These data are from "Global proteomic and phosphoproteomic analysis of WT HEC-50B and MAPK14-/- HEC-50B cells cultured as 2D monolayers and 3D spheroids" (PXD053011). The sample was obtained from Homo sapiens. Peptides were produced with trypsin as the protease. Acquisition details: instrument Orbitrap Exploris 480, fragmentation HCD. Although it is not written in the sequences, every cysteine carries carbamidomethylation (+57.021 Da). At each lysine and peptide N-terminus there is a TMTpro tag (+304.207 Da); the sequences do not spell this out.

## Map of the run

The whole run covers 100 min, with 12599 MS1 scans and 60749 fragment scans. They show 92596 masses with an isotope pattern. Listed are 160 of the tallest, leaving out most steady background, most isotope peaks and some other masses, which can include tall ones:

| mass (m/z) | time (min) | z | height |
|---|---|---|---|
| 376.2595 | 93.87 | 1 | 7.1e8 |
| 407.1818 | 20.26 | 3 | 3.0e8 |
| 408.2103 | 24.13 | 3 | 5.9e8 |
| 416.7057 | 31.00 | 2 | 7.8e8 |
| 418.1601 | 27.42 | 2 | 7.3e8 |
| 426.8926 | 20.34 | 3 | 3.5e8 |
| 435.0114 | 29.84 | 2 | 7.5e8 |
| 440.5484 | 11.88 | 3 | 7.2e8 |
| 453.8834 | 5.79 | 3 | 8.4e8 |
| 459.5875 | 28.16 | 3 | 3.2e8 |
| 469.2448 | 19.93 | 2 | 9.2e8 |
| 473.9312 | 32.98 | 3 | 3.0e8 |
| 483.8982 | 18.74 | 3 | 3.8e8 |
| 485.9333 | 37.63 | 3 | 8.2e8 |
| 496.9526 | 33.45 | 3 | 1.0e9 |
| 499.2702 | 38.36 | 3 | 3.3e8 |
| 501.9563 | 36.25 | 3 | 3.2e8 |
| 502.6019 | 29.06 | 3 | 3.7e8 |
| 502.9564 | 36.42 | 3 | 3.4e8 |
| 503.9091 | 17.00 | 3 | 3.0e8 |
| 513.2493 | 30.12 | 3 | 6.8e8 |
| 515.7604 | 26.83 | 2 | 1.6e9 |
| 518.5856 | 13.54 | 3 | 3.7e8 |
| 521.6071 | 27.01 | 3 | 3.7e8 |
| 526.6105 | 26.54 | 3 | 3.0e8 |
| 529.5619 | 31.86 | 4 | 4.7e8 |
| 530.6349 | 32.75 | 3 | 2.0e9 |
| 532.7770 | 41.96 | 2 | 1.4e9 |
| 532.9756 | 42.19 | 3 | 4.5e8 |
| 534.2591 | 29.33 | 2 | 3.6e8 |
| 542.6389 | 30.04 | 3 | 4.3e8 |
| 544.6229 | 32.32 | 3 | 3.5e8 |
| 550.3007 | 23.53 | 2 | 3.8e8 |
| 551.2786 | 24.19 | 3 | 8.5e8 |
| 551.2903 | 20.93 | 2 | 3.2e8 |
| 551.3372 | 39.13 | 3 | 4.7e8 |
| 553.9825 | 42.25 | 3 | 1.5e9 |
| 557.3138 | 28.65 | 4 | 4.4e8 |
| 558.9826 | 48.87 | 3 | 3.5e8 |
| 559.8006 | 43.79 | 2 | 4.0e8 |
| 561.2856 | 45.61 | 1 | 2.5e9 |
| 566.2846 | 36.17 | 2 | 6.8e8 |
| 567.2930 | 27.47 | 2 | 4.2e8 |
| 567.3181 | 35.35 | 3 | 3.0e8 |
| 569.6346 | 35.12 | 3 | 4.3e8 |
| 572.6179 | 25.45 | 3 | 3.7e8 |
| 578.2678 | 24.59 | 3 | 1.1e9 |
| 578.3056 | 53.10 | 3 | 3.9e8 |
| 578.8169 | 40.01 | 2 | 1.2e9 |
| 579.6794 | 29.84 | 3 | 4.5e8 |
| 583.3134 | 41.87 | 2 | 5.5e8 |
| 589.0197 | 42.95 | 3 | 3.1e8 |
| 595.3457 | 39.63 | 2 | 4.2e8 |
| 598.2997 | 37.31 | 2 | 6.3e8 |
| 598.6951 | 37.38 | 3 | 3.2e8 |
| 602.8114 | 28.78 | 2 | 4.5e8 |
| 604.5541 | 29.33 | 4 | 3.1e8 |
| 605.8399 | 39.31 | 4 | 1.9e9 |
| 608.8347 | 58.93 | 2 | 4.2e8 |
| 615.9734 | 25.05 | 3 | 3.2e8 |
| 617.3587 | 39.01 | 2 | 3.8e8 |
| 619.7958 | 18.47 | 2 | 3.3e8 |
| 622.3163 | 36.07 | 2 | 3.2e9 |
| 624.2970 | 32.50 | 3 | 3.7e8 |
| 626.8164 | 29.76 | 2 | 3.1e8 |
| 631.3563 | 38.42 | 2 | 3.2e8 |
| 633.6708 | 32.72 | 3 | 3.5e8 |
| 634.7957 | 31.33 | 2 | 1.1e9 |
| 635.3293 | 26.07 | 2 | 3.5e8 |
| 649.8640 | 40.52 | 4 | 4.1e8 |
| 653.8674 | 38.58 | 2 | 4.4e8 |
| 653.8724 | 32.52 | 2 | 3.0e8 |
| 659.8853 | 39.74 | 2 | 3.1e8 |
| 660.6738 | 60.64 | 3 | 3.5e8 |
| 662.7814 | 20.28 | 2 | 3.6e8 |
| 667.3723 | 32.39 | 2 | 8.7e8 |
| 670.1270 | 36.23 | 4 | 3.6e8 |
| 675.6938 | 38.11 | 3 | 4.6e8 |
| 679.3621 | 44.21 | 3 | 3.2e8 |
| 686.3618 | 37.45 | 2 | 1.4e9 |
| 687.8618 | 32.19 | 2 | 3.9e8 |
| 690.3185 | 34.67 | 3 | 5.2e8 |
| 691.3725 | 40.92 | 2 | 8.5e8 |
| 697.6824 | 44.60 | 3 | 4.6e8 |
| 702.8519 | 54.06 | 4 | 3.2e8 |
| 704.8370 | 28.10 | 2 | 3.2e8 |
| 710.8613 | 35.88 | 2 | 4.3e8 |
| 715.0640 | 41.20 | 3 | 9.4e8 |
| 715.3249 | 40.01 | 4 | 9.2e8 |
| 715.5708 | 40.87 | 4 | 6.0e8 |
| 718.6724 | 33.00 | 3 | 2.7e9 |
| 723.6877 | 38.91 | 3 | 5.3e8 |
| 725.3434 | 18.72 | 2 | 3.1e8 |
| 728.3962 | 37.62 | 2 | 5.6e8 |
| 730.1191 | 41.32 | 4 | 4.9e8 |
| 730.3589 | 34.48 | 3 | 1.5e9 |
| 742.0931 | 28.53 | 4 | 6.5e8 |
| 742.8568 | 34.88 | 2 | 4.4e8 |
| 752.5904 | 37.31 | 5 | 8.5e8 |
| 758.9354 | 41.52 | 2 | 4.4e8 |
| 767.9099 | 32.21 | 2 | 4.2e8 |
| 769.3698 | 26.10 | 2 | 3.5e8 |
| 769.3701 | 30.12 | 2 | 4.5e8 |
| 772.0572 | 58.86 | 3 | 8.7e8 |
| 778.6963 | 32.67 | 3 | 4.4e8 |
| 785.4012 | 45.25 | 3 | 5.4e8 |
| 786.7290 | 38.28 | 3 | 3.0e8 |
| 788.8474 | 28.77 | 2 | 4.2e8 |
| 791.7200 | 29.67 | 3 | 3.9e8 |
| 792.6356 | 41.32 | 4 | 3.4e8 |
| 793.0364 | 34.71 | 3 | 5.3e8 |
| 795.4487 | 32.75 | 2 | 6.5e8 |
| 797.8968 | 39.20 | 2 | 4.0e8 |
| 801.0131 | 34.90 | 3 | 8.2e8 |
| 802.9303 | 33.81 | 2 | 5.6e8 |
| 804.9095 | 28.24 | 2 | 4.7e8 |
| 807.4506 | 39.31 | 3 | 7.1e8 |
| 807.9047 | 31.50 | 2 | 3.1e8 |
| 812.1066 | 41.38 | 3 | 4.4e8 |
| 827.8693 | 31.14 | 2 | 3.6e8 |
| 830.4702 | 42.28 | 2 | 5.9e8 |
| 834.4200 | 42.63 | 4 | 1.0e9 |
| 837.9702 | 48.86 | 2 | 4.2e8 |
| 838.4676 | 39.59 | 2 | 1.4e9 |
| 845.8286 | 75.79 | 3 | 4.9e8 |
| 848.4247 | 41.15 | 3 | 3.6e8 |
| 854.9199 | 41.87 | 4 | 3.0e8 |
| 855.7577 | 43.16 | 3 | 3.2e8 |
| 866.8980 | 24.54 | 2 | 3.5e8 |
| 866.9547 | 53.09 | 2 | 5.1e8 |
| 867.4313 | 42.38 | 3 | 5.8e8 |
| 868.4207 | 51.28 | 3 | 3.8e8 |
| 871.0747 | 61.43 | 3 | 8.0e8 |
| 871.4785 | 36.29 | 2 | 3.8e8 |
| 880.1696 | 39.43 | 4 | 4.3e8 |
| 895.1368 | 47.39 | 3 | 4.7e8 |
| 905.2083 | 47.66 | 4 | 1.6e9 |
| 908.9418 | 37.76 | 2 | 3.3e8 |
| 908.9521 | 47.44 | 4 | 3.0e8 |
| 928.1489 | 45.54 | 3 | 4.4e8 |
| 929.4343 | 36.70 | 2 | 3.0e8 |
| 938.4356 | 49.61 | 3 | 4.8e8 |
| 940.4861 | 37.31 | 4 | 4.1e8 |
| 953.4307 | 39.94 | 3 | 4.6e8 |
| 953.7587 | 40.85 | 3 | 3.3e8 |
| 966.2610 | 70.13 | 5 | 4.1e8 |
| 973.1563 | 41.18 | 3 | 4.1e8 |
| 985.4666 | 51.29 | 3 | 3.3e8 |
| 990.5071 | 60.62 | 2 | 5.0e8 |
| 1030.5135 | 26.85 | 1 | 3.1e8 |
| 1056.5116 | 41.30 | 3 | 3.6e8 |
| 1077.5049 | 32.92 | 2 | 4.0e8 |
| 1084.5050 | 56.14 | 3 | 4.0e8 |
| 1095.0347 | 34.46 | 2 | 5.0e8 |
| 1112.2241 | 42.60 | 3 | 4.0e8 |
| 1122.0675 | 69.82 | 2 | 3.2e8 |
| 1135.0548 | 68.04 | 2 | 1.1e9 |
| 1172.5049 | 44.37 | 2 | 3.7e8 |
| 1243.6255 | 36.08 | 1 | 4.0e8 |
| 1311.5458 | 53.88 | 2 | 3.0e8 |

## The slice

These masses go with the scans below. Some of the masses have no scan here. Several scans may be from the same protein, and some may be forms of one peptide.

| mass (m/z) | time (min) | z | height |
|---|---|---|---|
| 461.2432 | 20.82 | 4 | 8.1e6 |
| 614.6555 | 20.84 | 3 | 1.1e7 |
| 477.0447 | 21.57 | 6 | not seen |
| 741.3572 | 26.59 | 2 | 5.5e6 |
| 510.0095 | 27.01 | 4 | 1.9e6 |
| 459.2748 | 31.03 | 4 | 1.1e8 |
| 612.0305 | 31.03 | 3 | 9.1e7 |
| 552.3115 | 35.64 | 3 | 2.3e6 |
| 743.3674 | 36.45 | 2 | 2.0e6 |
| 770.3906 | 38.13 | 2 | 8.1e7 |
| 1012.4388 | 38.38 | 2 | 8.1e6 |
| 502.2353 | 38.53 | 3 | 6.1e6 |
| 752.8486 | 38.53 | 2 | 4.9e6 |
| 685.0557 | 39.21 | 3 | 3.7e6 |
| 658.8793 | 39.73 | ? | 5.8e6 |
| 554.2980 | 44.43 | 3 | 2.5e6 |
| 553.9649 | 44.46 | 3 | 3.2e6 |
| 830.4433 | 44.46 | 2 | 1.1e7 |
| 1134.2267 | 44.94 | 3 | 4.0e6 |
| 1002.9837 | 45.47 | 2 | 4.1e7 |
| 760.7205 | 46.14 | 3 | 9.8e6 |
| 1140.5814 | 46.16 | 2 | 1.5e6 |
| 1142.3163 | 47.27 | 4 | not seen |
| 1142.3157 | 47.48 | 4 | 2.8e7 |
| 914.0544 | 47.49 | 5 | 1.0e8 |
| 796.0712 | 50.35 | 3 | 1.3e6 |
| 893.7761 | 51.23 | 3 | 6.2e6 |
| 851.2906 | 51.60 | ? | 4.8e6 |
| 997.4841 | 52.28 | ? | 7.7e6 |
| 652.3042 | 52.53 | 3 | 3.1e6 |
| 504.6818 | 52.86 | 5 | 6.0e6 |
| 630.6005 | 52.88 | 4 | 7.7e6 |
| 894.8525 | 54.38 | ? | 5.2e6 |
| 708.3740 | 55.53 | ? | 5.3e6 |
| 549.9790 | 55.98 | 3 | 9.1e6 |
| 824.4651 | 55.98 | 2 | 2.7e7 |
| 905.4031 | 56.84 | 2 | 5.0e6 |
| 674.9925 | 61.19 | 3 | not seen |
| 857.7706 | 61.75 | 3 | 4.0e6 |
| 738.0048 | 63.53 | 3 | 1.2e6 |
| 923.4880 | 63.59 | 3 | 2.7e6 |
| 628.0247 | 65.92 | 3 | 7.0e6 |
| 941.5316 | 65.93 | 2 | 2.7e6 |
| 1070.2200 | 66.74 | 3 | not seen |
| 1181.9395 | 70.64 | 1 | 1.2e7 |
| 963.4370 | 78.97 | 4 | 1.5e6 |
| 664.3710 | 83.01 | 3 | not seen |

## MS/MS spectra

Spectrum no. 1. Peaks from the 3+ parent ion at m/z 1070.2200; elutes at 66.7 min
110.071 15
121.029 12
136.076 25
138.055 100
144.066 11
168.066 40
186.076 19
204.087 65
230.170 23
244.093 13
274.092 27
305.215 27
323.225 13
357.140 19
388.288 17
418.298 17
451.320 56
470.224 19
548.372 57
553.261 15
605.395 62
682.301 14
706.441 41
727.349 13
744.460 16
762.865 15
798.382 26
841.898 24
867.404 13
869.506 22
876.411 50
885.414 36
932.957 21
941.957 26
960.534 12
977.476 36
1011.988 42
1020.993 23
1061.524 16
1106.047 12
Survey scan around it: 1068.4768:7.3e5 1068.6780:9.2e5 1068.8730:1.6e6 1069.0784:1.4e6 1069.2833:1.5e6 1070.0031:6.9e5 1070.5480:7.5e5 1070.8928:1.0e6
Possible sequences:
1) STDRDWETASAASSLASVAEYTGPK, probable, 90%
Protein: Calmodulin-regulated spectrin-associated protein 1 (CAMSAP1, Q5T5Y3)
Marked peaks: 605.40 [y3] | 548.37 [y2] | 451.32 [y1] | 876.41 [b14-H2O^2] | 1011.99 [b17-H2O^2] | 706.44 [y4] | 885.41 [b14^2] | 977.48 [b16^2] | 305.22 [intact tag] | 798.38 [b12^2] | 941.96 [b15^2] | 136.08 [immonium Y] | 841.90 [b13^2] | 1020.99 [b17^2] | 869.51 [y5] | 932.96 [b15-H2O^2] | 1061.52 [b18-H2O^2] | 762.87 [b11^2] | 727.35 [b10^2] | 1106.05 [b19^2]

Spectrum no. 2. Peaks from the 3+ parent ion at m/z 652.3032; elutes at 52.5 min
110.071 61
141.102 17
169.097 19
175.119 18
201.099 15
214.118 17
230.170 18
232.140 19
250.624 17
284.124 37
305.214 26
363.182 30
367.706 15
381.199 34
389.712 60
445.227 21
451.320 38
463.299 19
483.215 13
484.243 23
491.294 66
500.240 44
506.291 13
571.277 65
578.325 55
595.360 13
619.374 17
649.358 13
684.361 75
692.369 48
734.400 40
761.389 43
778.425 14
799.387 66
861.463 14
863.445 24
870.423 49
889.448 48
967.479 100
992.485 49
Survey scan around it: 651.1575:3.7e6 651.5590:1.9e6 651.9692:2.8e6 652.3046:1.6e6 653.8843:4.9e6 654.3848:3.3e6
Possible sequences:
1) WSNS(ph)QPADLAHMGR at M+1, confident, 99%
Protein: SH2 domain-containing protein 3A (SH2D3A, Q9BRG2)
Marked peaks: 967.48 [y9] | 684.36 [y6] | 799.39 [y7] | 491.29 [b1] | 571.28 [y5] | 110.07 [immonium H] | 578.33 [b2] | 870.42 [y8] | 889.45 [b5-H3PO4] | 692.37 [b3] | 500.24 [y4] | 761.39 [b4-H3PO4] | 284.12 [int PAD] | 363.18 [y3] | 305.21 [intact tag] | 484.24 [y9^2] | 463.30 [a1] | 232.14 [y2] | 169.10 [int PA] | 175.12 [y1] | 141.10 [int PA-CO] | 250.62 [y4^2] | 483.22 [y4-NH3]

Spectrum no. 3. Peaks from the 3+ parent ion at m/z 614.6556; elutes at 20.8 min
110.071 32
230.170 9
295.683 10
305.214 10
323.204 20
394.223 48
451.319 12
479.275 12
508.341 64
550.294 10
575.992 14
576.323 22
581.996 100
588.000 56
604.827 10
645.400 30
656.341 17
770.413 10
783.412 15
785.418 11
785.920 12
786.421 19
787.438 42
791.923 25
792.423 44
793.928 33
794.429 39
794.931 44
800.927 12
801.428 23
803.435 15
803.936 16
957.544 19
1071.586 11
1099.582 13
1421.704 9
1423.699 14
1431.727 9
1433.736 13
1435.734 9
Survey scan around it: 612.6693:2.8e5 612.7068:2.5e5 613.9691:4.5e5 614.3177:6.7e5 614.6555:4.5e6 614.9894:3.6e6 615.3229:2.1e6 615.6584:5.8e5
Possible sequences:
1) REQS(ph)PSQHGK, confident, 99%
Protein: Calmodulin-regulated spectrin-associated protein 1 (CAMSAP1, Q5T5Y3)
Marked peaks: 582.00 [prec-H3PO4^3] | 508.34 [y2] | 394.22 [b4-H3PO4^2] | 787.44 [b4-H3PO4] | 110.07 [immonium H] | 645.40 [y3] | 323.20 [y3^2] | 957.54 [y6] | 1099.58 [b7-H3PO4] | 451.32 [y1] | 479.28 [y6^2] | 305.21 [intact tag] | 295.68 [b2^2] | 550.29 [b7-H3PO4^2]

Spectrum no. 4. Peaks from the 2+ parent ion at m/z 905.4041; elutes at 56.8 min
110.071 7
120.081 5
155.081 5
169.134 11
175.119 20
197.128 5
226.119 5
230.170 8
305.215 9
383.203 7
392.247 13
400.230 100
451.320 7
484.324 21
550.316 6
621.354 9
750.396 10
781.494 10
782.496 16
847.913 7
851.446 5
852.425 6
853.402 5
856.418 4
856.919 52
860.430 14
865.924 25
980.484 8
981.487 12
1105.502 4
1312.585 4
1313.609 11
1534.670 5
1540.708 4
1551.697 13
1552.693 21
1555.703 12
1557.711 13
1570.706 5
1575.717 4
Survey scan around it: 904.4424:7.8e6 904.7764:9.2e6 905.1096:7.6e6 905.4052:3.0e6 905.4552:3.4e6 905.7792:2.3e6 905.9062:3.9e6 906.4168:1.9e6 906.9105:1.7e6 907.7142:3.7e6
Possible sequences:
1) SFS(ph)EDTLMDGPAR, probable, 85%
2) none of these, unlikely, 15%
Protein: SH2 domain-containing protein 3A (SH2D3A, Q9BRG2)
Marked peaks: 400.23 [y4] | 175.12 [y1] | 860.43 [y8] | 392.25 [b1] | 305.22 [intact tag] | 383.20 [y4-NH3] | 226.12 [int GPA] | 120.08 [immonium F] | 856.42 [prec-H3PO4^2] | 1312.59 [b9-H3PO4]

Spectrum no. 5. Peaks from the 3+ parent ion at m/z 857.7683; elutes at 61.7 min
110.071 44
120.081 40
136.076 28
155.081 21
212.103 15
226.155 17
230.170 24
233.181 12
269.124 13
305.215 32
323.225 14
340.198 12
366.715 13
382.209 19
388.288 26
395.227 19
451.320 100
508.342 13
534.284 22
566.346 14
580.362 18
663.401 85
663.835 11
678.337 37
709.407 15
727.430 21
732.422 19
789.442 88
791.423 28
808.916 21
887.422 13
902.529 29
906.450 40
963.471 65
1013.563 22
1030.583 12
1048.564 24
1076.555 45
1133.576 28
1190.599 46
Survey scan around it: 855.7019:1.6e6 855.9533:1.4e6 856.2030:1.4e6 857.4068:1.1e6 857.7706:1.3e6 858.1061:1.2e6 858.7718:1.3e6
Possible sequences:
1) GGDSGLDGLGGPGVQLGS(ph)PDK, confident, 99%
Protein: Pygopus homolog 1 (PYGO1, Q9Y3Y4)
Marked peaks: 451.32 [y1] | 789.44 [y5-H3PO4] | 663.40 [y3] | 963.47 [b8] | 1190.60 [b11] | 1076.56 [b9] | 906.45 [b7] | 678.34 [b5] | 305.22 [intact tag] | 902.53 [y6-H3PO4] | 791.42 [b6] | 1133.58 [b10] | 1048.56 [a9] | 534.28 [b3] | 155.08 [int GP] | 395.23 [y5-H3PO4^2] | 382.21 [int PGVQ] | 732.42 [y4-H3PO4] | 212.10 [int GGP] | 566.35 [y2] | 269.12 [int GGPG] | 366.72 [y4-H3PO4^2] | 887.42 [y5] | 1030.58 [y7-H3PO4]

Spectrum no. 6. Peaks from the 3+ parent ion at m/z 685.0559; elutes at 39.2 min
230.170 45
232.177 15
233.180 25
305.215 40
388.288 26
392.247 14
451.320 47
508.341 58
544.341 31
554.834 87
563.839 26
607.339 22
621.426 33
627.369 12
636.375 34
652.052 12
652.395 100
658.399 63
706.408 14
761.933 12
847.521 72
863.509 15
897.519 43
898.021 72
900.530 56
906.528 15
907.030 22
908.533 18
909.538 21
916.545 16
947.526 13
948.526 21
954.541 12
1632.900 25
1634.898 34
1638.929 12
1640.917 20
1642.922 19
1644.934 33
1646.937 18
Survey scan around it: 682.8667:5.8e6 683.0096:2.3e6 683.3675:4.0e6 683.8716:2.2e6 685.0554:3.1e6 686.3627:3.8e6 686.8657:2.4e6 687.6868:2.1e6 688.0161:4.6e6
Possible sequences:
1) SSQKS(ph)PELGK, confident, 99%
Protein: Zinc finger protein 629 (ZNF629, Q9UEG4)
Marked peaks: 652.40 [prec-H3PO4^3] | 554.83 [b5-H3PO4^2] | 847.52 [y5] | 508.34 [y2] | 451.32 [y1] | 305.22 [intact tag] | 621.43 [y3] | 607.34 [b3] | 916.55 [y6-H3PO4] | 392.25 [b1]

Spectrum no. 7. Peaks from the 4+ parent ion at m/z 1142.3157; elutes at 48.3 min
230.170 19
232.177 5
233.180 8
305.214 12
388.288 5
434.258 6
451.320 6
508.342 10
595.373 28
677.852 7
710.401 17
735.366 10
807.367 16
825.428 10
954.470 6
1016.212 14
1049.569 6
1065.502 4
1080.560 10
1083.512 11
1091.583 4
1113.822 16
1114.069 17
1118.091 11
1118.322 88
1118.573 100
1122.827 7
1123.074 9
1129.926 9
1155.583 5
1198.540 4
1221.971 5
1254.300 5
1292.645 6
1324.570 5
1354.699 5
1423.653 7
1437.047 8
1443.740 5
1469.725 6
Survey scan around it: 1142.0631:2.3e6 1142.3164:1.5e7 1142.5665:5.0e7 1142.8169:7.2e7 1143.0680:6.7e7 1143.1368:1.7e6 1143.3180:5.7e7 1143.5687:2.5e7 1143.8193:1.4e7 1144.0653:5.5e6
Possible sequences:
1) EEENKDDEEKPKIEDVGS(ph)DEEDDSGK, confident, 99%
Protein: Putative heat shock protein HSP 90-beta 2 (HSP90AB2P, Q58FF8)
Marked peaks: 595.37 [y3] | 710.40 [y4] | 305.21 [intact tag] | 1083.51 [y7] | 508.34 [y2] | 825.43 [y5] | 1423.65 [y11-H3PO4] | 451.32 [y1] | 954.47 [y6] | 434.26 [b1] | 1155.58 [y16-H3PO4^2] | 1254.30 [y22^3] | 1065.50 [y7-H2O] | 1198.54 [y8]

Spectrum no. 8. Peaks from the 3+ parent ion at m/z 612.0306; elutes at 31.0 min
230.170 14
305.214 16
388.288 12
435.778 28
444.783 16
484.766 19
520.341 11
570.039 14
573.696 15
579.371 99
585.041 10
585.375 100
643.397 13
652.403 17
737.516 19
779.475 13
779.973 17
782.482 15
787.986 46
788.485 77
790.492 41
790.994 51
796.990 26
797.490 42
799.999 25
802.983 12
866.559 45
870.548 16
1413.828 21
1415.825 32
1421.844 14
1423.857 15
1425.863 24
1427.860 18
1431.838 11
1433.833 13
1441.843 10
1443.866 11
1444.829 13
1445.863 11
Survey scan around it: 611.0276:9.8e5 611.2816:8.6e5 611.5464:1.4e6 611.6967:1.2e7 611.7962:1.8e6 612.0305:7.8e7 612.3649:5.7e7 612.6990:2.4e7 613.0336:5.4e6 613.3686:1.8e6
Possible sequences:
1) KEPPRS(ph)K, confident, 99%
Protein: Serine/arginine-rich splicing factor 10 (SRSF10, O75494)
Marked peaks: 579.37 [prec-H3PO4^3] | 866.56 [b2] | 435.78 [y5-H3PO4^2] | 484.77 [y5^2] | 737.52 [b1] | 305.21 [intact tag] | 870.55 [y5-H3PO4] | 643.40 [b6-H3PO4^2] | 520.34 [y2-H3PO4]

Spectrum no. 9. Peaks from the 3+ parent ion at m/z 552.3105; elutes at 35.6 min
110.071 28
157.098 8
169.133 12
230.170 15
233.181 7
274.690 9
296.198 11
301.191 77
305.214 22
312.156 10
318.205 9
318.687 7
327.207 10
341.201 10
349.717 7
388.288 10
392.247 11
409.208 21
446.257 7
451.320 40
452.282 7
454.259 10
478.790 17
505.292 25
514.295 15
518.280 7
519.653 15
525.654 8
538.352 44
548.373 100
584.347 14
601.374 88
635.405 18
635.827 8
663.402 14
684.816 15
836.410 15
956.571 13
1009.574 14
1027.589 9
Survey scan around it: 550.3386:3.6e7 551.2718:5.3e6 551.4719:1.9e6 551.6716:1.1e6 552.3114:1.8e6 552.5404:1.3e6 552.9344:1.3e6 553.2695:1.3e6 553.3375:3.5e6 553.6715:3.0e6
Possible sequences: no confident match

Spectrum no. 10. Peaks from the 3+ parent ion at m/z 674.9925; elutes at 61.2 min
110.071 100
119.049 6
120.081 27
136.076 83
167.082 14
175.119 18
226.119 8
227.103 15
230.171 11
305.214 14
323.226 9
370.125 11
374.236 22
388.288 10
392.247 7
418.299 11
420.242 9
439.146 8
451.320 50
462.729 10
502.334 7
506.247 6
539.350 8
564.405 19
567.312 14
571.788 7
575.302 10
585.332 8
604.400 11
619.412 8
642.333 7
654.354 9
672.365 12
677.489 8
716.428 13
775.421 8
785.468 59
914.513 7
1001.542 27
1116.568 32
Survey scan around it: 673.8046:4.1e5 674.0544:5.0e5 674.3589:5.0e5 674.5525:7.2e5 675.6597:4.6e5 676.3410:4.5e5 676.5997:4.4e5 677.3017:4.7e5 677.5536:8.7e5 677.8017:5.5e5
Possible sequences:
1) S(ph)PNSHDSEPWTLLR, likely, 70%
2) SPNS(ph)HDSEPWTLLR, unlikely, 30%
Too few site-determining ions to place the modification firmly.
Protein: Calmodulin-regulated spectrin-associated protein 1 (CAMSAP1, Q5T5Y3)
Marked peaks under the best match: 110.07 [immonium H] | 785.47 [y6] | 1116.57 [y9] | 1001.54 [y8] | 175.12 [y1] | 227.10 [int EP] | 305.21 [intact tag] | 672.37 [b4-H3PO4] | 462.73 [b6-H3PO4^2] | 585.33 [b3-H3PO4] | 642.33 [prec-H3PO4^3] | 502.33 [y4] | 914.51 [y7] | 506.25 [b7-H3PO4^2]

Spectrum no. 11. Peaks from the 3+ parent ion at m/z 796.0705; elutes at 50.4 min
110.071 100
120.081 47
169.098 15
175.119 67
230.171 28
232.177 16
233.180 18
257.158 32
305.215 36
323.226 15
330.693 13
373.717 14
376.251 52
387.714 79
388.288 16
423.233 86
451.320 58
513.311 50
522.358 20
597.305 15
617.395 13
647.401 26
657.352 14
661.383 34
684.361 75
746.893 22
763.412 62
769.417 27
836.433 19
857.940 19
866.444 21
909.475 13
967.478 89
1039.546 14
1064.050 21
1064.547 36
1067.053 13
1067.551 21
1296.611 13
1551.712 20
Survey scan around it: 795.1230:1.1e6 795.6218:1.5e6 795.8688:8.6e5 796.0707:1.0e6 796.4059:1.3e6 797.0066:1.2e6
Possible sequences:
1) KWS(ph)NSQPADLAHMGR, probable, 85%
2) KWSNS(ph)QPADLAHMGR, unlikely, 5%
Too few site-determining ions to place the modification firmly.
Protein: SH2 domain-containing protein 3A (SH2D3A, Q9BRG2)
Marked peaks under the best match: 110.07 [immonium H] | 967.48 [y9] | 684.36 [y6] | 175.12 [y1] | 763.41 [prec-H3PO4^3] | 305.22 [intact tag] | 661.38 [b6-H3PO4^2] | 1551.71 [y14-H3PO4] | 1296.61 [y12]

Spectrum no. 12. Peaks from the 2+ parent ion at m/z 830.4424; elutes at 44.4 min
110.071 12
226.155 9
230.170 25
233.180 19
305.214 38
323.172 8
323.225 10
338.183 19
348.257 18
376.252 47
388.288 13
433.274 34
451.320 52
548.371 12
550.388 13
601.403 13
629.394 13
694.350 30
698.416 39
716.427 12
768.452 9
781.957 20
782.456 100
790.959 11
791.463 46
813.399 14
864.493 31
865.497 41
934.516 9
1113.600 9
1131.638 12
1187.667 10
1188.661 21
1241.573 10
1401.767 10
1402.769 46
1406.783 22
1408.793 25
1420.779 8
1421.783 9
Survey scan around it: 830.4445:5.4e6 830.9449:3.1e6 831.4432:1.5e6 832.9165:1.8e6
Possible sequences:
1) AGPVS(ph)PGCVK, confident, 99%
Protein: Protein mono-ADP-ribosyltransferase PARP10 (PARP10, Q53GL7)
Marked peaks: 451.32 [y1] | 376.25 [b1] | 698.42 [b5-H3PO4] | 305.21 [intact tag] | 433.27 [b2] | 864.49 [y5] | 348.26 [a1] | 629.39 [b4] | 550.39 [y2] | 601.40 [a4]

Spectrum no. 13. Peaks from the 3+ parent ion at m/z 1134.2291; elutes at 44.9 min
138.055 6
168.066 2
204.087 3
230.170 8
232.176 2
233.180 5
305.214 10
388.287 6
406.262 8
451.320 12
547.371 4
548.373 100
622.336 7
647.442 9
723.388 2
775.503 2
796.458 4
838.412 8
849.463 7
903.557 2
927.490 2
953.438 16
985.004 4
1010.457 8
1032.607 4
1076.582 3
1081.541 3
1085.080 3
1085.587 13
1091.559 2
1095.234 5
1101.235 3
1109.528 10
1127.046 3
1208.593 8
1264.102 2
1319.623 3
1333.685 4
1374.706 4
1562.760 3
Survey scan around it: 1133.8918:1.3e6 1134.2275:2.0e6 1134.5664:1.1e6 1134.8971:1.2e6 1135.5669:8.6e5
Possible sequences:
1) TSETDDGVVGKSS(ph)DGEDEQQVPK at M+1, possible, 55%
2) TSETDDGVVGKS(ph)SDGEDEQQVPK at M+1, possible, 40%
Too few site-determining ions to place the modification firmly.
Protein: Nuclear factor interleukin-3-regulated protein (NFIL3, Q16649)
Marked peaks under the best match: 548.37 [y2] | 953.44 [b6] | 451.32 [y1] | 305.21 [intact tag] | 1109.53 [b8] | 647.44 [y3] | 1208.59 [b9] | 838.41 [b5] | 406.26 [b1] | 1010.46 [b7] | 849.46 [b11^2] | 622.34 [b3] | 985.00 [b14-H3PO4^2] | 1333.69 [y9] | 1032.61 [y6] | 1101.24 [prec-H3PO4^3] | 775.50 [y4] | 927.49 [b13-H3PO4^2] | 903.56 [y5] | 723.39 [b4] | 1264.10 [b19-H3PO4^2]

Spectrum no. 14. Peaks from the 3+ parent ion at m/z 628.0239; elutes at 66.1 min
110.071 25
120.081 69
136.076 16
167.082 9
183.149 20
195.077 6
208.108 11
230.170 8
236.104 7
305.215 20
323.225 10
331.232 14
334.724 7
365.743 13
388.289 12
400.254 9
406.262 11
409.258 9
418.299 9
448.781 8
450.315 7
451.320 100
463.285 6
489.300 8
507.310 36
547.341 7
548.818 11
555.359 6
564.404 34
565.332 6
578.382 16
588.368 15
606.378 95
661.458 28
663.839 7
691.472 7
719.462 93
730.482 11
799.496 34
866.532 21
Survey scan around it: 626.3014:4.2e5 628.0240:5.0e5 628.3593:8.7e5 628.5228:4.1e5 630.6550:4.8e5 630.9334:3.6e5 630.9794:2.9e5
Possible sequences:
1) TTVLFTSS(ph)PIK, probable, 95%
Protein: DNA-binding protein RFX7 (RFX7, Q2KHR2)
Marked peaks: 451.32 [y1] | 606.38 [b3] | 719.46 [b4] | 120.08 [immonium F] | 507.31 [b2] | 564.40 [y2] | 661.46 [y3] | 866.53 [b5] | 305.22 [intact tag] | 578.38 [a3] | 588.37 [b3-H2O] | 331.23 [y3^2] | 365.74 [y4-H3PO4^2] | 730.48 [y4-H3PO4] | 406.26 [b1] | 409.26 [y5-H3PO4^2] | 489.30 [b2-H2O] | 691.47 [a4]

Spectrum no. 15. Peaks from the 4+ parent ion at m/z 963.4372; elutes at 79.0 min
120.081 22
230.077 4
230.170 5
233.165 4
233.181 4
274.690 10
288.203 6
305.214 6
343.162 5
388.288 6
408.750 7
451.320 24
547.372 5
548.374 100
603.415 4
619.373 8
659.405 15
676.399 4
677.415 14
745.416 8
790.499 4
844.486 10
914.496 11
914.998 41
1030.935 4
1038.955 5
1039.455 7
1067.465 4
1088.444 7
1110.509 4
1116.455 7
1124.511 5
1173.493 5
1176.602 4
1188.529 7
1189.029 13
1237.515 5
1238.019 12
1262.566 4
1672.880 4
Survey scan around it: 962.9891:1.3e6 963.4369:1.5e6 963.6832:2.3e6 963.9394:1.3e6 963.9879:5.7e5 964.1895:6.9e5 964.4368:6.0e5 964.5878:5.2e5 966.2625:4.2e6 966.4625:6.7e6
Possible sequences:
1) GSVAGS(ph)VGCCS(ph)ERQEEDGLEFLDNLEPK, probable, 90%
Protein: Desmocollin-2 (DSC2, Q02487)
Marked peaks: 548.37 [y2] | 451.32 [y1] | 120.08 [immonium F] | 659.41 [y3-H2O] | 677.42 [y3] | 1238.02 [b20-H3PO4^2+i] | 274.69 [y2^2] | 844.49 [b7-H3PO4] | 619.37 [b4] | 745.42 [b6-H3PO4] | 1116.46 [b18-H3PO4^2] | 305.21 [intact tag] | 1237.52 [b20-H3PO4^2] | 343.16 [int LDN] | 790.50 [y4] | 230.08 [int DN] | 676.40 [b5]

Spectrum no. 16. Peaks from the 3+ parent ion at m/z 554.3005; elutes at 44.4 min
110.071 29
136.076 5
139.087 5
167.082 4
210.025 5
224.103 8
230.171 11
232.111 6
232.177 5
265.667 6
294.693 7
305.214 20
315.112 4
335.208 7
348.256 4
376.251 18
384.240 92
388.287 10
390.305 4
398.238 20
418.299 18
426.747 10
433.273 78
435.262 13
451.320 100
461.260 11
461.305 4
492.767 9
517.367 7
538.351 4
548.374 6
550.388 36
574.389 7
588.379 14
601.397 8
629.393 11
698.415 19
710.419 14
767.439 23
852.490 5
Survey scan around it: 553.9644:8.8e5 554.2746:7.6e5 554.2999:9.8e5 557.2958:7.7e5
Possible sequences:
1) AGPVS(ph)PGCVK at M+1, confident, 99%
Protein: Protein mono-ADP-ribosyltransferase PARP10 (PARP10, Q53GL7)
Marked peaks: 451.32 [y1] | 433.27 [b2] | 550.39 [y2] | 767.44 [y4] | 305.21 [intact tag] | 698.42 [b5-H3PO4] | 376.25 [b1] | 710.42 [y3] | 629.39 [b4] | 601.40 [a4] | 852.49 [b7-H3PO4] | 348.26 [a1] | 315.11 [int PGC]

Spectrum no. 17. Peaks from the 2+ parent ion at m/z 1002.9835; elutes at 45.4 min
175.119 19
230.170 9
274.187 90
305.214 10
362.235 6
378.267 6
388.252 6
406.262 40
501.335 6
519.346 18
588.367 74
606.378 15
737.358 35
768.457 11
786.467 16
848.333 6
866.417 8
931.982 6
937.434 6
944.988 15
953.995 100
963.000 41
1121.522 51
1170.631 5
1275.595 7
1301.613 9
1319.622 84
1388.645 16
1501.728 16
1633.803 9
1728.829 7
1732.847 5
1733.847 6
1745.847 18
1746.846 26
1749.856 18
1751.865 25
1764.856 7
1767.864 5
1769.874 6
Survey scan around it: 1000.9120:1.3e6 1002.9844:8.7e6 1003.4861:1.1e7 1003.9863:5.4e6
Possible sequences:
1) TLS(ph)PTPSAEGYQDVR, possible, 60%
2) TLSPT(ph)PSAEGYQDVR, unlikely, 35%
Too few site-determining ions to place the modification firmly.
Protein: Actin-binding LIM protein 1 (ABLIM1, O14639)
Marked peaks under the best match: 954.00 [prec-H3PO4^2] | 274.19 [y2] | 1319.62 [y12] | 588.37 [b3-H3PO4] | 1121.52 [y10] | 406.26 [b1] | 737.36 [y6] | 175.12 [y1] | 519.35 [b2] | 1501.73 [y14-H3PO4] | 1388.65 [y13-H3PO4] | 786.47 [b5-H3PO4] | 305.21 [intact tag] | 1633.80 [b13-H3PO4] | 1301.61 [y12-H2O] | 378.27 [a1] | 937.43 [y8] | 501.34 [b2-H2O] | 1170.63 [b9-H3PO4]

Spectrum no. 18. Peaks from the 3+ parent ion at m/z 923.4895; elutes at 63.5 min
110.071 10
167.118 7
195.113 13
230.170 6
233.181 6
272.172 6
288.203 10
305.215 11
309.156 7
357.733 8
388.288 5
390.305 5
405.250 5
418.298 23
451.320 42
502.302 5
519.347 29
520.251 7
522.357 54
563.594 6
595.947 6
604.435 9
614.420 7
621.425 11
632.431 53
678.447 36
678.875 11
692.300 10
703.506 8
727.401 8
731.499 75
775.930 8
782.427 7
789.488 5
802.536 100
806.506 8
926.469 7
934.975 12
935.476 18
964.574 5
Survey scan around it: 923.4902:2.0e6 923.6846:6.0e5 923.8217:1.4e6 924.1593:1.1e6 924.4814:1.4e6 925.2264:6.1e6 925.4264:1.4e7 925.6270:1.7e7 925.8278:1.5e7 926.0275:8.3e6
Possible sequences:
1) LTLVAPPGGPNGDS(ph)SGGTQGVAK, possible, 55%
2) LTLVAPPGGPNGDSS(ph)GGTQGVAK, possible, 40%
Too few site-determining ions to place the modification firmly.
Protein: Ubinuclein-1 (UBN1, Q9NPG3)
Marked peaks under the best match: 802.54 [b5] | 731.50 [b4] | 522.36 [y2] | 632.43 [b3] | 451.32 [y1] | 678.45 [y4] | 519.35 [b2] | 418.30 [b1] | 935.48 [y18-H3PO4^2+i] | 195.11 [int PP] | 934.98 [y18-H3PO4^2] | 305.22 [intact tag] | 621.43 [y3] | 604.44 [a3] | 703.51 [a4] | 806.51 [y5] | 167.12 [int PP-CO] | 309.16 [int PPGG] | 614.42 [b3-H2O] | 520.25 [int PPGGPN] | 390.31 [a1] | 964.57 [y7]

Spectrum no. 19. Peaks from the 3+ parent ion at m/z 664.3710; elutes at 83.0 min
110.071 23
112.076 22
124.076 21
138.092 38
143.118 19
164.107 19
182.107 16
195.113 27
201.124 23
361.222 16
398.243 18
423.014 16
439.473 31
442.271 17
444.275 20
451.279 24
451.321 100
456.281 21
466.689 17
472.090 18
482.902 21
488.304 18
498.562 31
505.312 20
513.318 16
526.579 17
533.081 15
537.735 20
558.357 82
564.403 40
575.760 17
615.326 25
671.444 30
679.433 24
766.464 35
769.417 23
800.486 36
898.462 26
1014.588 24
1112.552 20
Possible sequences:
1) AS(ph)LIEVDLSDLK, confident, 99%
Protein: Calmodulin-regulated spectrin-associated protein 1 (CAMSAP1, Q5T5Y3)
Marked peaks: 451.32 [y1] | 558.36 [b3-H3PO4] | 564.40 [y2] | 800.49 [b5-H3PO4] | 766.46 [y4] | 671.44 [b4-H3PO4] | 898.46 [b5] | 1014.59 [b7-H3PO4] | 679.43 [y3] | 769.42 [b4] | 201.12 [int LS] | 1112.55 [b7]

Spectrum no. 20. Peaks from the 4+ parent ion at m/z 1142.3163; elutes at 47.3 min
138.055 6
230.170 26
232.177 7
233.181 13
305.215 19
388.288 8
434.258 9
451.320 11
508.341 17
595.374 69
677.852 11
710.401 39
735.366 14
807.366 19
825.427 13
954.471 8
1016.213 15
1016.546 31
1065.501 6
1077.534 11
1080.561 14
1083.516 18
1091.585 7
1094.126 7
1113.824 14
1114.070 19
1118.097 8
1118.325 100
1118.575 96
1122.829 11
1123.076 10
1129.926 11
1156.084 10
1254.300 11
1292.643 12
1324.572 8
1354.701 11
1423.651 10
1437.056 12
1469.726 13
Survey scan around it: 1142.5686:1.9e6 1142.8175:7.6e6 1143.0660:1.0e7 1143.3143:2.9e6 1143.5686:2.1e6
Same precursor as scan 7. The peaks in common include scan 7's y1, y2, y3, y4, y5, y6, y7 and y22^3.
Possible sequences:
1) EEENKDDEEKPKIEDVGS(ph)DEEDDSGK, probable, 90%
Protein: Putative heat shock protein HSP 90-beta 2 (HSP90AB2P, Q58FF8)
Marked peaks: 595.37 [y3] | 710.40 [y4] | 305.22 [intact tag] | 1083.52 [y7] | 508.34 [y2] | 825.43 [y5] | 451.32 [y1] | 1254.30 [y22^3] | 1423.65 [y11-H3PO4] | 434.26 [b1] | 954.47 [y6] | 1065.50 [y7-H2O]

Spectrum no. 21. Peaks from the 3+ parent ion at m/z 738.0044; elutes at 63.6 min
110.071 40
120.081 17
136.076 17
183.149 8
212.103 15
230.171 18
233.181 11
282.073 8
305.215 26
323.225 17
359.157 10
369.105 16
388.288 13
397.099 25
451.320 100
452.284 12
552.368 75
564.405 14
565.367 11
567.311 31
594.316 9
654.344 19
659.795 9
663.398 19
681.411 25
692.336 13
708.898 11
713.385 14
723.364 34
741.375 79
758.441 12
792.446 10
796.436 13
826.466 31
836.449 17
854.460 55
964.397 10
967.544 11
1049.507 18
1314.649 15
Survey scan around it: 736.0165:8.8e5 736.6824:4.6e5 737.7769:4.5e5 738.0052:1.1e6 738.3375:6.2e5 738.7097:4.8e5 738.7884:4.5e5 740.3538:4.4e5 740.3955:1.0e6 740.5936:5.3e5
Possible sequences:
1) FDSSLLS(ph)S(ph)DDETK, confident, 99%
Protein: DNA excision repair protein ERCC-5 (ERCC5, P28715)
Marked peaks: 451.32 [y1] | 741.38 [b4] | 552.37 [y2] | 854.46 [b5] | 723.36 [b4-H2O] | 567.31 [b2] | 826.47 [a5] | 305.22 [intact tag] | 681.41 [y3] | 654.34 [b3] | 663.40 [y3-H2O] | 836.45 [b5-H2O] | 120.08 [immonium F] | 713.39 [a4] | 796.44 [y4] | 452.28 [b1] | 967.54 [b6]

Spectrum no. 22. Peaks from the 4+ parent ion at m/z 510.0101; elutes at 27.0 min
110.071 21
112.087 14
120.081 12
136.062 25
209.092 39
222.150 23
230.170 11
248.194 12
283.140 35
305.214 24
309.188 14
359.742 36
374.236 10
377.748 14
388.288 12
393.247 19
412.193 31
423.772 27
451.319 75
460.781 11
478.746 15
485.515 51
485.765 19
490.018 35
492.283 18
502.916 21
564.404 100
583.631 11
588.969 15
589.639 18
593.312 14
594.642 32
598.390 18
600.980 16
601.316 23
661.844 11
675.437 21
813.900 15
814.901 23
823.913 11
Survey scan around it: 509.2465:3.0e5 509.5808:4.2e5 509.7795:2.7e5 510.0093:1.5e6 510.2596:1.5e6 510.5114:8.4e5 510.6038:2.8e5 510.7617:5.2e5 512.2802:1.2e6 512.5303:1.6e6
Possible sequences:
1) S(ph)RSHSDNDRFK, likely, 75%
2) SRS(ph)HSDNDRFK, unlikely, 25%
Too few site-determining ions to place the modification firmly.
Protein: Serine/arginine-rich splicing factor 10 (SRSF10, O75494)
Marked peaks under the best match: 451.32 [y1] | 485.52 [prec-H3PO4^4] | 305.21 [intact tag] | 110.07 [immonium H] | 485.77 [prec-H3PO4^4+i] | 598.39 [y2] | 492.28 [y5^2] | 478.75 [b6-H3PO4^2] | 112.09 [immonium R-NH3] | 377.75 [y3^2] | 593.31 [y7^2] | 309.19 [b3-H3PO4^2] | 120.08 [immonium F] | 661.84 [y8^2]

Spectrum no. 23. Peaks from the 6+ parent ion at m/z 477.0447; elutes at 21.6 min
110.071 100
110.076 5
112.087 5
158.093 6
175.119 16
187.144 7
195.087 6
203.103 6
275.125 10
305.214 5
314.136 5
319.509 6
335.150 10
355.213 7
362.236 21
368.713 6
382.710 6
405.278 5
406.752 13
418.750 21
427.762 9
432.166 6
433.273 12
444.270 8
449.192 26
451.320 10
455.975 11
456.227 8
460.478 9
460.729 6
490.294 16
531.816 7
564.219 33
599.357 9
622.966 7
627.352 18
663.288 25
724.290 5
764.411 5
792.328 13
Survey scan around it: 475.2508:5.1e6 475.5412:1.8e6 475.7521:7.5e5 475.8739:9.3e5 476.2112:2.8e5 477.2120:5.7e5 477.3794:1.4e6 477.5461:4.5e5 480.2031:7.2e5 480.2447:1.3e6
Possible sequences:
1) GAGHHHTLDS(ph)CRGGHTEVDNCR, possible, 45%
2) GAGHHHT(ph)LDSCRGGHTEVDNCR, unlikely, 30%
3) GAGHHHTLDSCRGGHT(ph)EVDNCR, unlikely, 25%
Too few site-determining ions to place the modification firmly.
Protein: Desmocollin-2 (DSC2, Q02487) (or a close relative)
Marked peaks under the best match: 110.07 [immonium H] | 564.22 [y4] | 449.19 [y3] | 663.29 [y5] | 362.24 [b1] | 627.35 [b4] | 175.12 [y1] | 490.29 [b3] | 792.33 [y6] | 433.27 [b2] | 335.15 [y2] | 275.13 [int HH] | 599.36 [a4] | 195.09 [int GH] | 432.17 [y3-NH3] | 382.71 [b5^2] | 158.09 [y1-NH3] | 764.41 [b5] | 305.21 [intact tag] | 112.09 [immonium R-NH3] | 405.28 [a2]

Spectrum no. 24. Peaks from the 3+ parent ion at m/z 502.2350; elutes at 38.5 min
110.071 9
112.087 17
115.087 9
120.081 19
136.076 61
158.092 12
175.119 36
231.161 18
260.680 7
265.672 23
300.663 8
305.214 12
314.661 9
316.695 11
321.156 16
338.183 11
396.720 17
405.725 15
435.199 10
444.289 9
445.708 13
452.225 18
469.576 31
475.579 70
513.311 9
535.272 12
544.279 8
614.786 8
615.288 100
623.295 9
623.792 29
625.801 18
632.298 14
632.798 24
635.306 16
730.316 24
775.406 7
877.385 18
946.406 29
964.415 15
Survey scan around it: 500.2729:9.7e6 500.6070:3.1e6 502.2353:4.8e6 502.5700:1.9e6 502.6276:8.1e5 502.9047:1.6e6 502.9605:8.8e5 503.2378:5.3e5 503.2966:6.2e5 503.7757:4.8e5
Possible sequences:
1) RS(ph)FDYNYR, confident, 99%
Protein: Serine/arginine-rich splicing factor 10 (SRSF10, O75494)
Marked peaks: 615.29 [y4] | 136.08 [immonium Y] | 175.12 [y1] | 469.58 [prec-H3PO4^3] | 946.41 [y7-H3PO4] | 730.32 [y5] | 265.67 [b2-H3PO4^2] | 120.08 [immonium F] | 877.39 [y6] | 231.16 [b1^2] | 452.23 [y3] | 396.72 [b4-H3PO4^2] | 112.09 [immonium R-NH3] | 321.16 [y2-NH3] | 445.71 [b4^2] | 158.09 [y1-NH3] | 535.27 [b6-H3PO4^2] | 305.21 [intact tag] | 338.18 [y2] | 435.20 [y3-NH3] | 314.66 [b2^2]

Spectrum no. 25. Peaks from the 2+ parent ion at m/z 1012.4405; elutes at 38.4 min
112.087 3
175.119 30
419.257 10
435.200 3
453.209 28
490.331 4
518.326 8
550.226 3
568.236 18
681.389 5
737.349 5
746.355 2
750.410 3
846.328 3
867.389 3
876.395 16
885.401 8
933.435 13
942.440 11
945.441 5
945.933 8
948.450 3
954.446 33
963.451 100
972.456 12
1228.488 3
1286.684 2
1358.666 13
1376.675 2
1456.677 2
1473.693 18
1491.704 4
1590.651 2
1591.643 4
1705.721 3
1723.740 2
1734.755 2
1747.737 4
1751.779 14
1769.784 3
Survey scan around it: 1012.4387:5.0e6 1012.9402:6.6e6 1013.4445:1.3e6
Possible sequences:
1) NVYS(ph)SSRYDDYDR, possible, 45%
2) NVYSS(ph)SRYDDYDR, unlikely, 30%
3) NVYSSS(ph)RYDDYDR, unlikely, 25%
Too few site-determining ions to place the modification firmly.
Protein: Serine/arginine-rich splicing factor 10 (SRSF10, O75494)
Marked peaks under the best match: 963.45 [prec-H3PO4^2] | 175.12 [y1] | 453.21 [y3] | 568.24 [y4] | 1473.69 [b10-H3PO4] | 876.40 [b12-H3PO4^2] | 1751.78 [b12-H3PO4] | 1358.67 [b9-H3PO4] | 419.26 [b1] | 518.33 [b2] | 681.39 [b3] | 737.35 [b10-H3PO4^2] | 490.33 [a2] | 435.20 [y3-H2O] | 750.41 [b4-H3PO4] | 846.33 [y6] | 112.09 [immonium R-NH3] | 550.23 [y4-H2O]

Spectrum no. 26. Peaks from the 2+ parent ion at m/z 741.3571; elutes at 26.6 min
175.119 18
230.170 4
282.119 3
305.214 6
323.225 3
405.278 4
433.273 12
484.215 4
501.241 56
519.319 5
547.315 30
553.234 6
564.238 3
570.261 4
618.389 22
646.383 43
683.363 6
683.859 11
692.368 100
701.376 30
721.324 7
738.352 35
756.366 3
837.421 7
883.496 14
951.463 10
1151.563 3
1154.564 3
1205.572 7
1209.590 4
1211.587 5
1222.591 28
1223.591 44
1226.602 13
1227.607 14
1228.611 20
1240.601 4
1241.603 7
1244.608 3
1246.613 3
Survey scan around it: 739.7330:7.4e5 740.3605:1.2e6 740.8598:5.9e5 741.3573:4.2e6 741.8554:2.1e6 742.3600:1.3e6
Possible sequences:
1) QNVPAS(ph)PGGDR, confident, 99%
Protein: DNA-binding protein RFX7 (RFX7, Q2KHR2)
Marked peaks: 692.37 [prec-H3PO4^2] | 501.24 [y5] | 646.38 [b3] | 738.35 [y8-H3PO4] | 547.32 [b2] | 618.39 [a3] | 175.12 [y1] | 883.50 [b6-H3PO4] | 433.27 [b1] | 951.46 [y10-H3PO4] | 837.42 [y9-H3PO4] | 305.21 [intact tag] | 519.32 [a2] | 484.22 [y5-NH3] | 570.26 [y6-H3PO4] | 405.28 [a1]

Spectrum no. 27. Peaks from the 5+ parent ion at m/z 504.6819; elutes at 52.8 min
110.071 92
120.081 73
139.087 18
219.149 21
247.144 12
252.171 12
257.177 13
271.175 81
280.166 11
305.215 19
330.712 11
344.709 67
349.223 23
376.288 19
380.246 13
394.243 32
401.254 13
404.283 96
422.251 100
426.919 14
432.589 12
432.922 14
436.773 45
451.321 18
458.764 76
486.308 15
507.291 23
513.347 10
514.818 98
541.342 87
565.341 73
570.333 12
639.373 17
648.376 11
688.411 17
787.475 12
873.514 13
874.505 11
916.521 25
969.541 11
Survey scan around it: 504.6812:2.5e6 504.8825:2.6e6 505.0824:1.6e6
Possible sequences:
1) VHFVEPLS(ph)PTGVAGHRK, probable, 95%
Protein: Calmodulin-regulated spectrin-associated protein 1 (CAMSAP1, Q5T5Y3)
Marked peaks: 514.82 [y7^2] | 404.28 [b1] | 110.07 [immonium H] | 541.34 [b2] | 271.18 [b2^2] | 458.76 [b5^2] | 565.34 [y8^2] | 120.08 [immonium F] | 344.71 [b3^2] | 436.77 [y5^2] | 394.24 [b4^2] | 916.52 [b5] | 507.29 [b6^2] | 219.15 [int FV-CO] | 376.29 [a1] | 305.22 [intact tag] | 451.32 [y1] | 688.41 [b3] | 486.31 [y6^2] | 401.25 [y4^2] | 787.48 [b4] | 247.14 [int FV] | 648.38 [y10-H3PO4^2] | 513.35 [a2]

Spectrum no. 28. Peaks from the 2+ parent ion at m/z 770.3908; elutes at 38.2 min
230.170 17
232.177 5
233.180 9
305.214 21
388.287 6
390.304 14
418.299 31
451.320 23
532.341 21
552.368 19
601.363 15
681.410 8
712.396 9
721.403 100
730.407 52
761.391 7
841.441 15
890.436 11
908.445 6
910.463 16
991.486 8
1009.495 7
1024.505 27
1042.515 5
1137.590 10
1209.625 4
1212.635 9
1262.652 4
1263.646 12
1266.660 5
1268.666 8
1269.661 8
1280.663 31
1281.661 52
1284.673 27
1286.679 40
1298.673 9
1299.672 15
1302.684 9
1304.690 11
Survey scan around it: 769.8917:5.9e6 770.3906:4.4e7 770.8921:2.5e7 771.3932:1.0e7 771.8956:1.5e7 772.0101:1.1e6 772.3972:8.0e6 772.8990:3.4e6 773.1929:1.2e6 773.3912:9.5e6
Possible sequences:
1) LNS(ph)CETK, confident, 99%
Protein: Calmodulin-regulated spectrin-associated protein 1 (CAMSAP1, Q5T5Y3)
Marked peaks: 721.40 [prec-H3PO4^2] | 418.30 [b1] | 1024.51 [y6-H3PO4] | 451.32 [y1] | 305.21 [intact tag] | 532.34 [b2] | 552.37 [y2] | 910.46 [y5-H3PO4] | 601.36 [b3-H3PO4] | 841.44 [y4] | 390.30 [a1] | 890.44 [b5-H3PO4] | 681.41 [y3] | 991.49 [b6-H3PO4] | 761.39 [prec-H2O^2]

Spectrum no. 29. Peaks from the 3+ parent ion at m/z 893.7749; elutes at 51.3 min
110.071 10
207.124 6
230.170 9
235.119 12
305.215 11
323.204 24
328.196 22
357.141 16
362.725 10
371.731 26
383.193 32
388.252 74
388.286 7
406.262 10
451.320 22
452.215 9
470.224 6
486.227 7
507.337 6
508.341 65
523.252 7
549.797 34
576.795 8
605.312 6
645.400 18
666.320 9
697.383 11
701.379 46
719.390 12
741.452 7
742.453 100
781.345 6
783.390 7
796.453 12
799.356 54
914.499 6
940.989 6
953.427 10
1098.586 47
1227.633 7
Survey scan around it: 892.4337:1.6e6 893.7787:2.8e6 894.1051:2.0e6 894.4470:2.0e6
Possible sequences:
1) T(ph)PTDPGLDSALEPSGDPHGK, confident, 98%
Protein: Calmodulin-regulated spectrin-associated protein 1 (CAMSAP1, Q5T5Y3)
Marked peaks: 742.45 [y4] | 508.34 [y2] | 799.36 [b4] | 1098.59 [y8] | 701.38 [b4-H3PO4] | 549.80 [y8^2] | 383.19 [int DPGL] | 371.73 [y4^2] | 323.20 [y3^2] | 451.32 [y1] | 645.40 [y3] | 357.14 [int PSGD] | 235.12 [int PH] | 305.22 [intact tag] | 953.43 [b6] | 110.07 [immonium H] | 666.32 [b3-H2O] | 486.23 [b1] | 1227.63 [y9] | 781.35 [b4-H2O] | 470.22 [int PGLDS] | 207.12 [int PH-CO] | 605.31 [y9-H2O^2] | 914.50 [y6] | 940.99 [y16^2]

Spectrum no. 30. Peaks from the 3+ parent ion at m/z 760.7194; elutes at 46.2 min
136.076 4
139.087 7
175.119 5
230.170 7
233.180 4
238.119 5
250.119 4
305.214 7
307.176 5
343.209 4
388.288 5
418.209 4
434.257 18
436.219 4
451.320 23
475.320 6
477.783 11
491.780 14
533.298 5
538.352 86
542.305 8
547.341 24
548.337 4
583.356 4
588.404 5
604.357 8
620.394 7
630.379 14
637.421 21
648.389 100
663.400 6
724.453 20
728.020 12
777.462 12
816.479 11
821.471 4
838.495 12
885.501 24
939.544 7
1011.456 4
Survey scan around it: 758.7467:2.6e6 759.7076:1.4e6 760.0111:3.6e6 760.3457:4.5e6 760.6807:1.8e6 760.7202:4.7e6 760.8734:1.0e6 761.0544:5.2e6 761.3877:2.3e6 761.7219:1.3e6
Possible sequences:
1) ELTPAS(ph)PTCTNSVSK, confident, 98%
Protein: DNA excision repair protein ERCC-5 (ERCC5, P28715)
Marked peaks: 648.39 [b3] | 538.35 [y2] | 885.50 [b6-H3PO4] | 547.34 [b2] | 451.32 [y1] | 637.42 [y3] | 724.45 [y4] | 434.26 [b1] | 630.38 [b3-H2O] | 838.50 [y5] | 816.48 [b5] | 939.54 [y6] | 305.21 [intact tag] | 620.39 [a3] | 821.47 [y5-NH3]

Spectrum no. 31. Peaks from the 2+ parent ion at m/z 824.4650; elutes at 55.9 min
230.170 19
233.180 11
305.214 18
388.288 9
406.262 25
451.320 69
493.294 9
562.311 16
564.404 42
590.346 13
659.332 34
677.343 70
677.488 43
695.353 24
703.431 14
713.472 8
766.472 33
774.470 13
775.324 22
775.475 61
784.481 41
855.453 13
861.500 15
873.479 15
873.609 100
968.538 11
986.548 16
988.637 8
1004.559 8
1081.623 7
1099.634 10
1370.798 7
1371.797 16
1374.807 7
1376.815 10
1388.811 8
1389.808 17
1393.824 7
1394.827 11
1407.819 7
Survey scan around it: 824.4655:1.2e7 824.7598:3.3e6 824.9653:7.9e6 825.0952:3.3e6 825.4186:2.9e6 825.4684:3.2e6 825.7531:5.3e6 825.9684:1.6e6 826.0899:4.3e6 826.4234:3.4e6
Possible sequences:
1) TSS(ph)DPVLLK, confident, 98%
Protein: SH2 domain-containing protein 3A (SH2D3A, Q9BRG2)
Marked peaks: 873.61 [y5] | 677.34 [b4-H3PO4] | 451.32 [y1] | 775.48 [prec-H3PO4^2] | 677.49 [y3] | 564.40 [y2] | 406.26 [b1] | 775.32 [b4] | 305.21 [intact tag] | 562.31 [b3-H3PO4] | 986.55 [b7-H3PO4] | 1099.63 [b8-H3PO4] | 493.29 [b2] | 988.64 [y6]

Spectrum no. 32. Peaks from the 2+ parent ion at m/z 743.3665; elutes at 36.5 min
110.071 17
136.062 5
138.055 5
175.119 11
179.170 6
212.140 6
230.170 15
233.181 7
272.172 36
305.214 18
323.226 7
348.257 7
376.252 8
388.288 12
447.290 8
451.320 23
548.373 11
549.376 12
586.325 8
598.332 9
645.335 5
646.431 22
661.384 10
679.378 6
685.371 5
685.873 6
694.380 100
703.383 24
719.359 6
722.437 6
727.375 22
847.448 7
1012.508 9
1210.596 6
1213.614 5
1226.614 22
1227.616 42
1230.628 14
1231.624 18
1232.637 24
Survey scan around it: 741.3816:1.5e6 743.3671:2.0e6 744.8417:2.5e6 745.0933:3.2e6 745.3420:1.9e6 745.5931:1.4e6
Possible sequences:
1) AAVDEGSIS(ph)PR, probable, 95%
2) AAVDEGS(ph)ISPR, unlikely, 5%
Too few site-determining ions to place the modification firmly.
Protein: DNA excision repair protein ERCC-5 (ERCC5, P28715)
Marked peaks under the best match: 694.38 [prec-H3PO4^2] | 272.17 [y2] | 727.38 [y7-H3PO4] | 305.21 [intact tag] | 175.12 [y1] | 661.38 [b4] | 598.33 [y6-H3PO4] | 1012.51 [y10-H3PO4] | 376.25 [b1] | 447.29 [b2] | 348.26 [a1] | 847.45 [b6]

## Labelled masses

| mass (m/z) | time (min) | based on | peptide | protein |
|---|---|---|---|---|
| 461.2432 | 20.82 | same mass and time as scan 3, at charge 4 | REQS(ph)PSQHGK | CAMSAP1 |
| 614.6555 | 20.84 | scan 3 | REQS(ph)PSQHGK | CAMSAP1 |
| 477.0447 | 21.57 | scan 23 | GAGHHHTLDS(ph)CRGGHTEVDNCR (site uncertain) | DSC2 (or a close relative) |
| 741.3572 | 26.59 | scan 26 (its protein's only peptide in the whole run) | QNVPAS(ph)PGGDR | RFX7 (rests on one peptide) |
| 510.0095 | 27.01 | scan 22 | S(ph)RSHSDNDRFK (site uncertain) | SRSF10 |
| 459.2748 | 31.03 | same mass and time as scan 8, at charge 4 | KEPPRS(ph)K | SRSF10 |
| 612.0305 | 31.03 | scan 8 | KEPPRS(ph)K | SRSF10 |
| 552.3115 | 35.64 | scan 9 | no label | - |
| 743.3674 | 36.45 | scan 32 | AAVDEGSIS(ph)PR (site uncertain) | ERCC5 |
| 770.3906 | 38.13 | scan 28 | LNS(ph)CETK | CAMSAP1 |
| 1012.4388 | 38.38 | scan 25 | NVYS(ph)SSRYDDYDR (site uncertain) | SRSF10 |
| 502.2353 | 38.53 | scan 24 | RS(ph)FDYNYR | SRSF10 |
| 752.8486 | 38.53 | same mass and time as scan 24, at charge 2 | RS(ph)FDYNYR | SRSF10 |
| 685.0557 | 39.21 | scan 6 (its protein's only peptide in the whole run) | SSQKS(ph)PELGK | ZNF629 (rests on one peptide) |
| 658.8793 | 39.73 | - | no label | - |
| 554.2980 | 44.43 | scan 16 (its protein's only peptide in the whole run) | AGPVS(ph)PGCVK at M+1 | PARP10 (rests on one peptide) |
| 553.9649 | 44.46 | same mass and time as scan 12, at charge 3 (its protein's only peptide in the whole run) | AGPVS(ph)PGCVK | PARP10 (rests on one peptide) |
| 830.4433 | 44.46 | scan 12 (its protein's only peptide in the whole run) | AGPVS(ph)PGCVK | PARP10 (rests on one peptide) |
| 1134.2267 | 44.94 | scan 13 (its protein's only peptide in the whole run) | TSETDDGVVGKSS(ph)DGEDEQQVPK at M+1 (site uncertain) | NFIL3 (rests on one peptide) |
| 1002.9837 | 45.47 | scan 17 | TLS(ph)PTPSAEGYQDVR (site uncertain) | ABLIM1 |
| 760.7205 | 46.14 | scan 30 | ELTPAS(ph)PTCTNSVSK | ERCC5 |
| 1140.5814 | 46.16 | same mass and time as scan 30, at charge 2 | ELTPAS(ph)PTCTNSVSK | ERCC5 |
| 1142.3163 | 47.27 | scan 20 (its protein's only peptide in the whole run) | EEENKDDEEKPKIEDVGS(ph)DEEDDSGK | HSP90AB2P (rests on one peptide) |
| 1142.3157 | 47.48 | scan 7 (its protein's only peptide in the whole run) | EEENKDDEEKPKIEDVGS(ph)DEEDDSGK | HSP90AB2P (rests on one peptide) |
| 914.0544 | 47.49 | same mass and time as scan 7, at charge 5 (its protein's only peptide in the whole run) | EEENKDDEEKPKIEDVGS(ph)DEEDDSGK | HSP90AB2P (rests on one peptide) |
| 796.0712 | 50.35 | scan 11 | KWS(ph)NSQPADLAHMGR (site uncertain) | SH2D3A |
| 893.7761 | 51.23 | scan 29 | T(ph)PTDPGLDSALEPSGDPHGK | CAMSAP1 |
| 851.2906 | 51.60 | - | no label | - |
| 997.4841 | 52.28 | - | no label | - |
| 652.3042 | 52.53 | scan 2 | WSNS(ph)QPADLAHMGR at M+1 | SH2D3A |
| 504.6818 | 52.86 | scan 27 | VHFVEPLS(ph)PTGVAGHRK | CAMSAP1 |
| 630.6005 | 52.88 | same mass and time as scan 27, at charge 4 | VHFVEPLS(ph)PTGVAGHRK | CAMSAP1 |
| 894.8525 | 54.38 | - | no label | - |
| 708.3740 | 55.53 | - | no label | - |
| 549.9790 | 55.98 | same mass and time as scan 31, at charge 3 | TSS(ph)DPVLLK | SH2D3A |
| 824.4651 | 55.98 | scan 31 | TSS(ph)DPVLLK | SH2D3A |
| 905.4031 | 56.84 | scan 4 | SFS(ph)EDTLMDGPAR | SH2D3A |
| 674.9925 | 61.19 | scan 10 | S(ph)PNSHDSEPWTLLR (site uncertain) | CAMSAP1 |
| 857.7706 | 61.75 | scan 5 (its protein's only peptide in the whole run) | GGDSGLDGLGGPGVQLGS(ph)PDK | PYGO1 (rests on one peptide) |
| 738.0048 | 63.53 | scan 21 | FDSSLLS(ph)S(ph)DDETK | ERCC5 |
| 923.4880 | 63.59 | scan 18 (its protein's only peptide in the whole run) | LTLVAPPGGPNGDS(ph)SGGTQGVAK (site uncertain) | UBN1 (rests on one peptide) |
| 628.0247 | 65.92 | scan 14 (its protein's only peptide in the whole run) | TTVLFTSS(ph)PIK | RFX7 (rests on one peptide) |
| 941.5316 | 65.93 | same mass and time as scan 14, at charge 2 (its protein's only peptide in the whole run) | TTVLFTSS(ph)PIK | RFX7 (rests on one peptide) |
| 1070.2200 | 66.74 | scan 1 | STDRDWETASAASSLASVAEYTGPK | CAMSAP1 |
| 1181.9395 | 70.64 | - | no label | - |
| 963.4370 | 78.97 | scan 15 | GSVAGS(ph)VGCCS(ph)ERQEEDGLEFLDNLEPK | DSC2 |
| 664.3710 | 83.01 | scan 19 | AS(ph)LIEVDLSDLK | CAMSAP1 |

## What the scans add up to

- Scans 1, 3, 10, 19, 27, 28 and 29: 7 peptides of Calmodulin-regulated spectrin-associated protein 1 (CAMSAP1, Q5T5Y3). These scans cover residues 722-735, 825-831, 859-868, 1073-1089, 1144-1163, 1231-1242 and 1441-1465 of its 1602 residues.
- Scans 2, 4, 11 and 31: 4 peptides of SH2 domain-containing protein 3A (SH2D3A, Q9BRG2). These scans cover residues 123-135, 143-157 and 178-186 of its 576 residues.
- Scans 8, 22, 24 and 25: 4 peptides of Serine/arginine-rich splicing factor 10 (SRSF10, O75494). These scans cover residues 103-115, 132-139, 156-166 and 230-236 of its 262 residues.
- Scans 14 and 26: 2 peptides of DNA-binding protein RFX7 (RFX7, Q2KHR2). These scans cover residues 413-423 and 448-458 of its 1460 residues.
- Scans 15 and 23: 2 peptides of Desmocollin-2 (DSC2, Q02487). These scans cover residues 799-820 and 863-890 of its 901 residues. 1 of the peptides could also come from a close relative.
- Scans 21, 30 and 32: 3 peptides of DNA excision repair protein ERCC-5 (ERCC5, P28715). These scans cover residues 376-386, 521-535 and 556-568 of its 1186 residues.